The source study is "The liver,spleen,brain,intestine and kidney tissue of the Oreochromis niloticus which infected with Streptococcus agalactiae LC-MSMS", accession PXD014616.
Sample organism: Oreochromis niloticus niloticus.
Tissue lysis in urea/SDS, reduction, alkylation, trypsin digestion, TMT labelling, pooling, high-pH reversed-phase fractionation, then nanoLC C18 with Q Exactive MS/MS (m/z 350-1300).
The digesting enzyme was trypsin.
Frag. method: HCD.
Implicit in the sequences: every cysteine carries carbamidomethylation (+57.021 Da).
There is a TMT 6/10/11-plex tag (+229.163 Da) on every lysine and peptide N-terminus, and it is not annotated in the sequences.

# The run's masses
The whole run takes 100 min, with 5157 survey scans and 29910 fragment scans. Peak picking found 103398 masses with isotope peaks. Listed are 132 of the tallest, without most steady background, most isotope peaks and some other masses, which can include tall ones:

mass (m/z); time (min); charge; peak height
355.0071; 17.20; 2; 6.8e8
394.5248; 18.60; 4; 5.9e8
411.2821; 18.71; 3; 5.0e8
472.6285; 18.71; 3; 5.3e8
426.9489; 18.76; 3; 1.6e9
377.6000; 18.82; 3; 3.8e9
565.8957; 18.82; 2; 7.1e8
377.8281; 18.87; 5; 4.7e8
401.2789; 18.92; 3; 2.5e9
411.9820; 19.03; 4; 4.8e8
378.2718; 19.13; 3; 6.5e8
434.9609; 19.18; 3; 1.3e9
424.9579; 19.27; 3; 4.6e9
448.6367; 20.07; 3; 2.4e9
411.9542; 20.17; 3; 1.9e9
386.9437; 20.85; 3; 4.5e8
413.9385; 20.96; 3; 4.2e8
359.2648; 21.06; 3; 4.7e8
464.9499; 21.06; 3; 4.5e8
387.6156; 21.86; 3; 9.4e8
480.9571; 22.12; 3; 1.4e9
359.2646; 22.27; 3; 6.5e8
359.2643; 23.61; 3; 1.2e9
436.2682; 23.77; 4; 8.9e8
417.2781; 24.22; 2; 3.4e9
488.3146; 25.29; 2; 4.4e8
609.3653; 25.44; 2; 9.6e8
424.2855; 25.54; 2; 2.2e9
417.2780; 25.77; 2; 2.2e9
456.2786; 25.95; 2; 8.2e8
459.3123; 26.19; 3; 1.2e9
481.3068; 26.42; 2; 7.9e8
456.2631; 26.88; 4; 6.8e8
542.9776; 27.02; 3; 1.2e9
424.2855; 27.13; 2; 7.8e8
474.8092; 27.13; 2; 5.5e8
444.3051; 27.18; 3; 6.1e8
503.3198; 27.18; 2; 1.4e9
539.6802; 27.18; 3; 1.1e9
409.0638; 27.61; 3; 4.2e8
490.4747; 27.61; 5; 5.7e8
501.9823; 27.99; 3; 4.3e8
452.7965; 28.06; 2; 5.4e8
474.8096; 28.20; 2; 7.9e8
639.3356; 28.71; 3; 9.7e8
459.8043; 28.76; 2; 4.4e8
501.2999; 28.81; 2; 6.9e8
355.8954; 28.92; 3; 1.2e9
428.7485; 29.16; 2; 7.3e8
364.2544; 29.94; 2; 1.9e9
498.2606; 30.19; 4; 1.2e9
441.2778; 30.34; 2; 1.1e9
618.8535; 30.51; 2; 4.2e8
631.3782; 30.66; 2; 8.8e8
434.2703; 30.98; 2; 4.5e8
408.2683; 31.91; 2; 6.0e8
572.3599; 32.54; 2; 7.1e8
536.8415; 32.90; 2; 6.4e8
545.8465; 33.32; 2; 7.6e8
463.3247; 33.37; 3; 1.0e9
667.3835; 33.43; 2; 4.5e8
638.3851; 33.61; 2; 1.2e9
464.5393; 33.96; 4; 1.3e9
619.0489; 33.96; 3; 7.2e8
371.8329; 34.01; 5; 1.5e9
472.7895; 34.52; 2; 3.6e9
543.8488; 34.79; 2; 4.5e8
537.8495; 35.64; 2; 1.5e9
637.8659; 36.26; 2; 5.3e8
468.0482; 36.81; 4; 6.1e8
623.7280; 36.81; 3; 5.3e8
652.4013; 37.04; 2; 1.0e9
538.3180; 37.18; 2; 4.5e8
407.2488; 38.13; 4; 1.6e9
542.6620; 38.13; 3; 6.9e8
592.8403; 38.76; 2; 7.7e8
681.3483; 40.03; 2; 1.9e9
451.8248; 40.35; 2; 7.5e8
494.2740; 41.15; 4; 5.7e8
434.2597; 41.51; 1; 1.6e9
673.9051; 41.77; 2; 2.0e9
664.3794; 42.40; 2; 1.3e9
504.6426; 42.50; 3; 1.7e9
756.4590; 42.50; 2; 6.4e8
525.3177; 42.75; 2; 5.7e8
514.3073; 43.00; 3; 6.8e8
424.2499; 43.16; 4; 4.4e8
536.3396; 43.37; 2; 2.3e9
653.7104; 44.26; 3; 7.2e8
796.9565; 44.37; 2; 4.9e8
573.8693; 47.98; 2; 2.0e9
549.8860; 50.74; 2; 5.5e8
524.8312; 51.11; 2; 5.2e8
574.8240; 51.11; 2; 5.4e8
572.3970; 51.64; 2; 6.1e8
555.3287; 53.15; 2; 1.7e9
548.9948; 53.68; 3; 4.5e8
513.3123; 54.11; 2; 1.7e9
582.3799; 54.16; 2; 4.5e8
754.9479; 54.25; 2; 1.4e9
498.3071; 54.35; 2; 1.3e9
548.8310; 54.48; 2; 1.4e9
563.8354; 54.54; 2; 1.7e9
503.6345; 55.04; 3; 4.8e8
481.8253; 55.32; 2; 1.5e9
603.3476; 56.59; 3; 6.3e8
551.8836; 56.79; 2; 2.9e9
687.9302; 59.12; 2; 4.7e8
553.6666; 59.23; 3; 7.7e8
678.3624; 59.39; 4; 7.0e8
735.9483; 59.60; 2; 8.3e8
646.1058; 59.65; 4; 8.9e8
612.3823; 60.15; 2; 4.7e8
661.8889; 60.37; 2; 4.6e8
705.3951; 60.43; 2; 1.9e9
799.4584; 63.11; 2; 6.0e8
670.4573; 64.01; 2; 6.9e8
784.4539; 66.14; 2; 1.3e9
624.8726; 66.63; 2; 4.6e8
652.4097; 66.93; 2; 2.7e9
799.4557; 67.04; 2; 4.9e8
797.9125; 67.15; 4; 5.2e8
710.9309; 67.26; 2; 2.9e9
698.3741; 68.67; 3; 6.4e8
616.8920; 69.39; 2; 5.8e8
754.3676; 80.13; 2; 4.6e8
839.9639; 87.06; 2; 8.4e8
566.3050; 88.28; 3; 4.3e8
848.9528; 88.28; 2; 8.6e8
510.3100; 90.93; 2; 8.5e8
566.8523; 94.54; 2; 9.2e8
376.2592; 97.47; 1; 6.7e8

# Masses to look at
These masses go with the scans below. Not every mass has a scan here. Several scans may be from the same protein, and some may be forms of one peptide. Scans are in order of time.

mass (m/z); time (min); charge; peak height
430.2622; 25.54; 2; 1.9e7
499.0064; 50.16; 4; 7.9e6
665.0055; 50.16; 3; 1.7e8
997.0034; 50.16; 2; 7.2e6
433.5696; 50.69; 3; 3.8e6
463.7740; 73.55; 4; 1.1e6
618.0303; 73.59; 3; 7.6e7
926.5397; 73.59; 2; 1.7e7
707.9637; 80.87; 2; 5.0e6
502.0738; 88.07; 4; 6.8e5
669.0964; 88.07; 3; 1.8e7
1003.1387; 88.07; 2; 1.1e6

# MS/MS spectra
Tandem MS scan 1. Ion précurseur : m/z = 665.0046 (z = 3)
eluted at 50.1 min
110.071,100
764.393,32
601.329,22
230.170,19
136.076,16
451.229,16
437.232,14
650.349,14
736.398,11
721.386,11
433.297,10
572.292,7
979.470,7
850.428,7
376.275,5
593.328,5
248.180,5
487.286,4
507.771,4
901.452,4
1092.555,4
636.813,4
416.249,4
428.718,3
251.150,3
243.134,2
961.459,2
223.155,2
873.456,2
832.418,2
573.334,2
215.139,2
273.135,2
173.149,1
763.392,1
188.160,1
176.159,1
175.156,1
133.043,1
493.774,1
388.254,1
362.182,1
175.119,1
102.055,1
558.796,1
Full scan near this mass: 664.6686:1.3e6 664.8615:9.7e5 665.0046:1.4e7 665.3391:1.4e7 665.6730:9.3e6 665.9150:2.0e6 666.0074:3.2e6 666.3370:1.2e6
Peptide candidates: {"WANYHLEEAGCGK": 0.99}
From: Lymphocyte cytosolic protein 1 (L-plastin) (LCP1, A0A669DPK6)
Assigned peaks: E immonium 102.055; H immonium 110.071; C(cam) immonium 133.043; Y immonium 136.076; int LE-CO 215.139; int HL-CO 223.155; cleaved tag 230.170; int LE 243.134; int HL 251.150; y1 376.275; a1 388.254; b1 416.249; y2 433.297; b5^2 451.229; b2 487.286; b6^2 507.771; b7^2 572.292; a3 573.334; y3 593.328; b3 601.329; b8^2 636.813; y4 650.349; y5 721.386; a4 736.398; b4 764.393; y6-H2O 832.418; y6 850.428; a5 873.456; b5 901.452; y7-H2O 961.459; y7 979.470; y8 1092.555

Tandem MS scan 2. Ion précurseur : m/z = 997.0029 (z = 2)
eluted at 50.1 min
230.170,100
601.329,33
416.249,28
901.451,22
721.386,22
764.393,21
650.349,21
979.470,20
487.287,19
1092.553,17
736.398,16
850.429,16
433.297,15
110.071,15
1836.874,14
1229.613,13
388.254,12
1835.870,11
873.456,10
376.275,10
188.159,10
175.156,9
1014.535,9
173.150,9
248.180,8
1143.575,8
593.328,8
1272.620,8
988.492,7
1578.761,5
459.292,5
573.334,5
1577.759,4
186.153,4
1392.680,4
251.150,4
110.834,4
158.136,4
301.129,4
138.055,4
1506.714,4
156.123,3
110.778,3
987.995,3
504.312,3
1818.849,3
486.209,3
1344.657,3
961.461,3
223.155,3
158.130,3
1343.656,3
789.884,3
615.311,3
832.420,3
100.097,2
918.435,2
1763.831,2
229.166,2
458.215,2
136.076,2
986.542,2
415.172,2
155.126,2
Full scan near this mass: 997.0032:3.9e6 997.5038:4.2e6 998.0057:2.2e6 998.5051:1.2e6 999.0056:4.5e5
The same neutral mass as scan 1, at another charge and at about the same time. Recurring here: scan 1's y1, y2, y3, y4, y5, y6, y7 and y8.
Peptide candidates: {"WANYHLEEAGCGK": 0.99}
From: Lymphocyte cytosolic protein 1 (L-plastin) (LCP1, A0A669DPK6)
Assigned peaks: H immonium 110.071; Y immonium 136.076; int HL-CO 223.155; cleaved tag 230.170; int HL 251.150; int YH 301.129; y1 376.275; a1 388.254; int NYH 415.172; b1 416.249; y2 433.297; a2 459.292; int ANYH 486.209; b2 487.287; a3 573.334; y3 593.328; b3 601.329; y9^2 615.311; y4 650.349; y5 721.386; a4 736.398; b4 764.393; y6-H2O 832.420; y6 850.429; a5 873.456; b5 901.451; y7-H2O 961.461; y7 979.470; a6 986.542; precursor-H2O^2 987.995; precursor-NH3^2 988.492; b6 1014.535; y8 1092.553; b7 1143.575; y9 1229.613; b8 1272.620; b9 1343.656; b9 isotope 1344.657; y10 1392.680; y11 1506.714; y12 1577.759; y12 isotope 1578.761

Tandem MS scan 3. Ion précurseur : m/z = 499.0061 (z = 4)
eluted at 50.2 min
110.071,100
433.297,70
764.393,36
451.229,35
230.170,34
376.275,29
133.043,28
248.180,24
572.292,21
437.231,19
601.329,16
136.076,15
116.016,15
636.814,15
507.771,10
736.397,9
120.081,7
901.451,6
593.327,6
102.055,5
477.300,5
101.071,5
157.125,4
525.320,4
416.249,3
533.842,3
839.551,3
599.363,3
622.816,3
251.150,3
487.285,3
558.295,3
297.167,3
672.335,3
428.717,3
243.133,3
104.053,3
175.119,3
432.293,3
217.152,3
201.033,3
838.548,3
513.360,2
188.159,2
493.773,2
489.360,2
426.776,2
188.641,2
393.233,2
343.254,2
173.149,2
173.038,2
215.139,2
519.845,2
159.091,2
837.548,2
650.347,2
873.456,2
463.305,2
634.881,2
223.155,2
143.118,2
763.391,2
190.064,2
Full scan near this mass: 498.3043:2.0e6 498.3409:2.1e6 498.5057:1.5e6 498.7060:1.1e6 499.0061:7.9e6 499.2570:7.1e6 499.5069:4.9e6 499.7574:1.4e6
The same neutral mass as scan 1, in a different charge state and at about the same time. Recurring here: scan 1's b5^2, b6^2, b7^2, b8^2, y1, y2, y3 and y4.
Peptide candidates: {"WANYHLEEAGCGK": 0.99}
From: Lymphocyte cytosolic protein 1 (L-plastin) (LCP1, A0A669DPK6)
Assigned peaks: E immonium 102.055; H immonium 110.071; C(cam) immonium 133.043; Y immonium 136.076; W immonium 159.091; y1^2 188.641; int LE-CO 215.139; y2^2 217.152; int HL-CO 223.155; cleaved tag 230.170; int LE 243.133; int HL 251.150; y3^2 297.167; y1 376.275; b1 416.249; y2 433.297; b5^2 451.229; b2 487.285; b6^2 507.771; b7^2 572.292; y3 593.327; b3 601.329; b8^2 636.814; y4 650.347; b9^2 672.335; a4 736.397; b4 764.393; a5 873.456; b5 901.451

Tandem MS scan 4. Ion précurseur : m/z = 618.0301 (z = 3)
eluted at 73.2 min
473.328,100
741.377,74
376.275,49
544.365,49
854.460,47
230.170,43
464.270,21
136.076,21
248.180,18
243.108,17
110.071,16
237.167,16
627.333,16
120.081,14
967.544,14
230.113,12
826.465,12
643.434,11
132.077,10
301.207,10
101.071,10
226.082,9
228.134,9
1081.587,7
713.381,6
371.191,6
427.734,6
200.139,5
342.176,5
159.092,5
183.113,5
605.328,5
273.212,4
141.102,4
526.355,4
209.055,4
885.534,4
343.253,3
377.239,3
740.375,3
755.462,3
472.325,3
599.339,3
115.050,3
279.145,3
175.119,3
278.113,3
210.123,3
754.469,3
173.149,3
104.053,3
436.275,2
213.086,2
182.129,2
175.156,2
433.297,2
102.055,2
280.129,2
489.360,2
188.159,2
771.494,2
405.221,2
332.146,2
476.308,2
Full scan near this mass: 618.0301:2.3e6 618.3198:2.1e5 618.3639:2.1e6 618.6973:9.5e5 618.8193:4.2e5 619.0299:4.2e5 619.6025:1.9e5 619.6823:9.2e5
Peptide candidates: {"AYYNLLNQVAPK": 0.99}
From: Lymphocyte cytosolic protein 1 (L-plastin) (LCP1, A0A669DPK6)
Assigned peaks: Q immonium 101.071; Y immonium 136.076; int NL-CO 200.139; int NL 228.134; cleaved tag 230.170; y2^2 237.167; int NQ 243.108; a1 273.212; int YN 278.113; b1 301.207; int NQV 342.176; y1 376.275; a2 436.275; b2 464.270; y2 473.328; y3-H2O 526.355; y3 544.365; a3 599.339; b3 627.333; y4 643.434; a4 713.381; b4 741.377; y5-NH3 754.469; y5 771.494; a5 826.465; b5 854.460; y6 885.534; b6 967.544; b7 1081.587

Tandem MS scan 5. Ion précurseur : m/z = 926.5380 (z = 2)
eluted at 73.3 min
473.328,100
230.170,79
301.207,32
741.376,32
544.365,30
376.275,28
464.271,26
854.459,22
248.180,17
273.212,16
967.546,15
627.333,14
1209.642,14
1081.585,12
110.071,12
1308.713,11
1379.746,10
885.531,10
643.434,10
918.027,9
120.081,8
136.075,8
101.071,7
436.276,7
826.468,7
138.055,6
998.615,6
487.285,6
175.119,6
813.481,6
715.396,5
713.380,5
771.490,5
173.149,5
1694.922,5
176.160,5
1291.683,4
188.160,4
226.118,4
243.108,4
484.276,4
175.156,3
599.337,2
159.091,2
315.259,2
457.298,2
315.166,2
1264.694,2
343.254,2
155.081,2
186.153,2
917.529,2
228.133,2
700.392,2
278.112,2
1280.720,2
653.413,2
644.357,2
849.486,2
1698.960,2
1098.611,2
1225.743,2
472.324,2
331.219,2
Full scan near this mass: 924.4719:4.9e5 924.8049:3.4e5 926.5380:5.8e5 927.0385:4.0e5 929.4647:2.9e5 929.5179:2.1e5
Same neutral mass as scan 4, in a different charge state and at about the same time. The peaks in common include that scan's b6, b7, y1, y2, y3, y4, y5 and y6.
Peptide candidates: {"AYYNLLNQVAPK": 0.99}
From: Lymphocyte cytosolic protein 1 (L-plastin) (LCP1, A0A669DPK6)
Assigned peaks: Q immonium 101.071; Y immonium 136.075; int NL 228.133; cleaved tag 230.170; int NQ 243.108; a1 273.212; int YN 278.112; b1 301.207; y1 376.275; a2 436.276; b2 464.271; y2 473.328; y3 544.365; a3 599.337; b3 627.333; y4 643.434; a4 713.380; b4 741.376; y5 771.490; a5 826.468; b5 854.459; y6 885.531; precursor-H2O^2 917.529; precursor-NH3^2 918.027; b6 967.546; y7 998.615; b7 1081.585; b8 1209.642; y9 1225.743; a9 1280.720; b9-NH3 1291.683; b9 1308.713; b10 1379.746

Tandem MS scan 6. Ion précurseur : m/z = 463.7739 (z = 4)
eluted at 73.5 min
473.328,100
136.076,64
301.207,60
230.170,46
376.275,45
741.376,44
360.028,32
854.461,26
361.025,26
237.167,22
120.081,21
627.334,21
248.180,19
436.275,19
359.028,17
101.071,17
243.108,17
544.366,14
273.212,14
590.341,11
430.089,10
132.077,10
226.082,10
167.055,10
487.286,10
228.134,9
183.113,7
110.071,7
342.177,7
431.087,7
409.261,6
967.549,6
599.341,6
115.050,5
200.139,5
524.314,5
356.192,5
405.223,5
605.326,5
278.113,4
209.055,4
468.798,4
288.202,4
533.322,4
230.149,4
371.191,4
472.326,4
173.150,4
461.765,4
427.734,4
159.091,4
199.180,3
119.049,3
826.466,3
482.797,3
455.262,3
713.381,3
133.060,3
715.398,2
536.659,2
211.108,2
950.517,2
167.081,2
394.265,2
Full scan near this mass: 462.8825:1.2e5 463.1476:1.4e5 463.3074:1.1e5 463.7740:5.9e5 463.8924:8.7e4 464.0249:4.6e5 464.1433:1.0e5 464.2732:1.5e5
The same neutral mass as scan 4, at another charge and at about the same time. The peaks in common include that scan's b3, b4, b5, b6, y1, y2, y2^2 and y3.
Peptide candidates: {"AYYNLLNQVAPK": 0.99}
From: Lymphocyte cytosolic protein 1 (L-plastin) (LCP1, A0A669DPK6)
Assigned peaks: Q immonium 101.071; Y immonium 136.076; int NL-CO 200.139; int NL 228.134; cleaved tag 230.170; y2^2 237.167; int NQ 243.108; a1 273.212; int YN 278.113; b1 301.207; int NQV 342.177; int LNQ 356.192; y1 376.275; a2 436.275; int NLLN 455.262; y2 473.328; y3 544.366; a3 599.341; b3 627.334; a4 713.381; b4 741.376; a5 826.466; b5 854.461; b6-NH3 950.517; b6 967.549

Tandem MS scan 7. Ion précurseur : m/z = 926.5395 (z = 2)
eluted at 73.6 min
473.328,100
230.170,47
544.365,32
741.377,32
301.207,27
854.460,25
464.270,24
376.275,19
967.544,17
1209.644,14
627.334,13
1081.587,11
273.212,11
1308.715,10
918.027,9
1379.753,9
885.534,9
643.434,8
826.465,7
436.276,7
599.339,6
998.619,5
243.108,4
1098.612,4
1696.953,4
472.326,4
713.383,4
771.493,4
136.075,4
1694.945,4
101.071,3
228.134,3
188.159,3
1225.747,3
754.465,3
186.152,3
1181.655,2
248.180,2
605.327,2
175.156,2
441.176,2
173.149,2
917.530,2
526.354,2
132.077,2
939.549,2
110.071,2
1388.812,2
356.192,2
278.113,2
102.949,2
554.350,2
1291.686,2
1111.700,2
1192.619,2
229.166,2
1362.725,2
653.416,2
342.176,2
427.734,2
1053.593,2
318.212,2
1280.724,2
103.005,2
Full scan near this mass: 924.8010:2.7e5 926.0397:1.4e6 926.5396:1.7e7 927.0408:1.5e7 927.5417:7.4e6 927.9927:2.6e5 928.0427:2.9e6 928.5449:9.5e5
Same neutral mass as scan 6, in a different charge state and at about the same time. Shared peaks include that scan's b1, b3, b4, b5, b6, y1, y2 and y3.
Peptide candidates: {"AYYNLLNQVAPK": 0.99}
From: Lymphocyte cytosolic protein 1 (L-plastin) (LCP1, A0A669DPK6)
Assigned peaks: Q immonium 101.071; Y immonium 136.075; int NL 228.134; cleaved tag 230.170; int NQ 243.108; a1 273.212; int YN 278.113; b1 301.207; int NQV 342.176; int LNQ 356.192; y1 376.275; a2 436.276; int YYN 441.176; b2 464.270; y2 473.328; y3-H2O 526.354; y3 544.365; a3 599.339; b3 627.334; y4 643.434; a4 713.383; b4 741.377; y5-NH3 754.465; y5 771.493; a5 826.465; b5 854.460; y6 885.534; precursor-H2O^2 917.530; precursor-NH3^2 918.027; a6 939.549; b6 967.544; y7 998.619; a7 1053.593; b7 1081.587; y8 1111.700; a8 1181.655; b8-NH3 1192.619; b8 1209.644; y9 1225.747; a9 1280.724; b9-NH3 1291.686; b9 1308.715; b10-NH3 1362.725; b10 1379.753; y10 1388.812

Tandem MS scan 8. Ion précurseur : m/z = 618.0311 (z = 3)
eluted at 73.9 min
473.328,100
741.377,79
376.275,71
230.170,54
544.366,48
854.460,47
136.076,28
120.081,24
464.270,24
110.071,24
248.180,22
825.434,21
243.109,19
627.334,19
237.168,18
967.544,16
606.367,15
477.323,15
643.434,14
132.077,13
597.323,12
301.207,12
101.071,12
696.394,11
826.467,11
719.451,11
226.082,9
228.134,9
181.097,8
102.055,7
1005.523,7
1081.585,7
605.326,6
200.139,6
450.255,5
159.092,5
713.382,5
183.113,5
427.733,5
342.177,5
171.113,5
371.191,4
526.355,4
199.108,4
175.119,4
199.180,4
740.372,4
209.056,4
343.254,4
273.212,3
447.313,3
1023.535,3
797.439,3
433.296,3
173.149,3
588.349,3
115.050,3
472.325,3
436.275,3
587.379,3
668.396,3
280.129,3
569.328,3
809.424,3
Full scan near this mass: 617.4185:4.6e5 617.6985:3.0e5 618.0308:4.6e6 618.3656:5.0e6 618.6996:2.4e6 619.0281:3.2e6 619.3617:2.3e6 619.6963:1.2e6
Same precursor as scan 4. Recurring here: scan 4's b5, b6, b7, y1, y2, y2^2, y3 and y4.
Peptide candidates: {"AYYNLLNQVAPK": 0.99}
From: Lymphocyte cytosolic protein 1 (L-plastin) (LCP1, A0A669DPK6)
Assigned peaks: Q immonium 101.071; Y immonium 136.076; int VA 171.113; int NL-CO 200.139; int NL 228.134; cleaved tag 230.170; y2^2 237.168; int NQ 243.109; a1 273.212; b1 301.207; int NQV 342.177; y1 376.275; a2 436.275; b2 464.270; y2 473.328; y3-H2O 526.355; y3 544.366; b3 627.334; y4 643.434; a4 713.382; b4 741.377; a5 826.467; b5 854.460; b6 967.544; b7 1081.585

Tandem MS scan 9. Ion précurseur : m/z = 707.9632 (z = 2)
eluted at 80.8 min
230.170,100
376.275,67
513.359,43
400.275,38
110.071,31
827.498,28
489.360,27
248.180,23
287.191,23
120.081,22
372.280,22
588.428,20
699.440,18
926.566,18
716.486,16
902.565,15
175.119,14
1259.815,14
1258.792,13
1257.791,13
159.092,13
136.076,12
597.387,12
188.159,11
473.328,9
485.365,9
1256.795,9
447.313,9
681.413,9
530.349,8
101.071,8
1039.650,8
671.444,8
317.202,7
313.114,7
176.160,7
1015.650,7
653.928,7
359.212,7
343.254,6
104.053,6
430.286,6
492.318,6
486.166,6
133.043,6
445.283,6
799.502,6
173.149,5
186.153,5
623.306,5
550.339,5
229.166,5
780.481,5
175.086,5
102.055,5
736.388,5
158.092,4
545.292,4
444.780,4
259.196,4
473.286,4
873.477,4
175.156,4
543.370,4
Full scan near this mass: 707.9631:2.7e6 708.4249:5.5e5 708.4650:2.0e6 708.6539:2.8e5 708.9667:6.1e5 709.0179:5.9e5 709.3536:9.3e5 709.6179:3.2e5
Peptide candidates: {"GLLWQVIK": 0.99}
From: Lymphocyte cytosolic protein 1 (L-plastin) (LCP1, A0A669DPK6)
Assigned peaks: Q immonium 101.071; W immonium 159.092; cleaved tag 230.170; a1 259.196; b1 287.191; a2 372.280; y1 376.275; b2 400.275; a3 485.365; y2 489.360; b3 513.359; y3 588.428; a4 671.444; b4 699.440; y4 716.486; a5 799.502; b5 827.498; y5 902.565; b6 926.566; y6 1015.650; b7 1039.650

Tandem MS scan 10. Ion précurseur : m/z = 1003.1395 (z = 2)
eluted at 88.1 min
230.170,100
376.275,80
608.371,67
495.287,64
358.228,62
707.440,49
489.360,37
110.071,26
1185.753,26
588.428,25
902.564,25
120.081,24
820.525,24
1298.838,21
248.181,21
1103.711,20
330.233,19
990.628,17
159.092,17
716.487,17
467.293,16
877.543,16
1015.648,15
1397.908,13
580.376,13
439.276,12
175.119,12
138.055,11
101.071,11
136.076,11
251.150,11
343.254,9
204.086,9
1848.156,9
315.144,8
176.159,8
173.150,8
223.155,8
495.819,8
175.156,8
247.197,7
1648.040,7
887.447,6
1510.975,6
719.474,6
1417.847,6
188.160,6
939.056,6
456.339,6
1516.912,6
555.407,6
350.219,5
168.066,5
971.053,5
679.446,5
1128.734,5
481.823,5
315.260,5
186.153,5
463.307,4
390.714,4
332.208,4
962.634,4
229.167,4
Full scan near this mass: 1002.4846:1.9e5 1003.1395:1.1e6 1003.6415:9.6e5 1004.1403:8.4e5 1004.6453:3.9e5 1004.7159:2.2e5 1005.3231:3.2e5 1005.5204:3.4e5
Compared with scan 9, this peptide measures about 590.35 Da heavier. Shared peaks include scan 9's y1, y2, y3, y4, y5 and y6. Shifted by that mass: scan 9's b1 to 877.543 (b6 here), b2 to 990.628 (b7 here), b3 to 1103.711 (b8 here), b5 to 1417.847 (b10 here), b6 to 1516.912 (b11 here).
Peptide candidates: {"QHLVLGLLWQVIK": 0.99}
From: Lymphocyte cytosolic protein 1 (L-plastin) (LCP1, A0A669DPK6)
Assigned peaks: Q immonium 101.071; H immonium 110.071; W immonium 159.092; int HL-CO 223.155; cleaved tag 230.170; int HL 251.150; int WQ 315.144; a1 330.233; int HLV 350.219; b1 358.228; y1 376.275; b6^2 439.276; a2 467.293; y2 489.360; b2 495.287; b7^2 495.819; a3 580.376; y3 588.428; b3 608.371; a4 679.446; b4 707.440; y4 716.487; b5 820.525; b6 877.543; y5 902.564; a7 962.634; b7 990.628; y6 1015.648; b8 1103.711; y7 1128.734; y8 1185.753; y9 1298.838; y10 1397.908; b10 1417.847; b11 1516.912; y12 1648.040

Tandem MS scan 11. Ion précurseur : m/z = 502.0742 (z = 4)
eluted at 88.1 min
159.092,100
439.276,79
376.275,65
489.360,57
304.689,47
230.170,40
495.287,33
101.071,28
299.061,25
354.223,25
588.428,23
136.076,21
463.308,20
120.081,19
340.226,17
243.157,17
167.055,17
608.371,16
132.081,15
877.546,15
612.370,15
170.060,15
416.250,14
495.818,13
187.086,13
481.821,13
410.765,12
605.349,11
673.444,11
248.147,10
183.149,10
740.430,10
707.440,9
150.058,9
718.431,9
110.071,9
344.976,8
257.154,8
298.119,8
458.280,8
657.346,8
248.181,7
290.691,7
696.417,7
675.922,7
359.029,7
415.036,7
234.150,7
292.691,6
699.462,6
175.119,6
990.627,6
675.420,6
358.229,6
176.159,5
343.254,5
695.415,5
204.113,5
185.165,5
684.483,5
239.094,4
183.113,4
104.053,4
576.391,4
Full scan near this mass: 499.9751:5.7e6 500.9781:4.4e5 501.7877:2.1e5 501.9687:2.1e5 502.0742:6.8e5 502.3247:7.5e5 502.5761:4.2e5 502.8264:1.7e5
The same neutral mass as scan 10, in a different charge state and at about the same time. Shared peaks include scan 10's b4, b6, b6^2, b7, b7^2, y1, y2 and y3.
Peptide candidates: {"QHLVLGLLWQVIK": 0.99}
From: Lymphocyte cytosolic protein 1 (L-plastin) (LCP1, A0A669DPK6)
Assigned peaks: Q immonium 101.071; H immonium 110.071; W immonium 159.092; cleaved tag 230.170; b2^2 248.147; b3^2 304.689; b4^2 354.223; b1 358.229; y1 376.275; b5^2 410.765; b6^2 439.276; y2 489.360; b2 495.287; b7^2 495.818; y3 588.428; b3 608.371; y10^2 699.462; b4 707.440; b6 877.546; b7 990.627

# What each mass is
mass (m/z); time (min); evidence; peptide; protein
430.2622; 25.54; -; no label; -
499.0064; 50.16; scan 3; WANYHLEEAGCGK; LCP1
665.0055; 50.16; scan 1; WANYHLEEAGCGK; LCP1
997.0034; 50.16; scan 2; WANYHLEEAGCGK; LCP1
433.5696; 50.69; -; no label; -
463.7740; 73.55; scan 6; AYYNLLNQVAPK; LCP1
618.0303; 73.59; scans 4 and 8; AYYNLLNQVAPK; LCP1
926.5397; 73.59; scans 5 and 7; AYYNLLNQVAPK; LCP1
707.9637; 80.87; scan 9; GLLWQVIK; LCP1
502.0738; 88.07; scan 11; QHLVLGLLWQVIK; LCP1
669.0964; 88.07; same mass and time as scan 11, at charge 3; QHLVLGLLWQVIK; LCP1
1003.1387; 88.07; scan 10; QHLVLGLLWQVIK; LCP1

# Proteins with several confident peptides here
- Scans 1, 2, 3, 4, 5, 6, 7, 8, 9, 10 and 11: 4 peptides of Lymphocyte cytosolic protein 1 (L-plastin) (LCP1, A0A669DPK6). These scans cover residues 217-229, 269-281 and 304-315 of its 631 residues.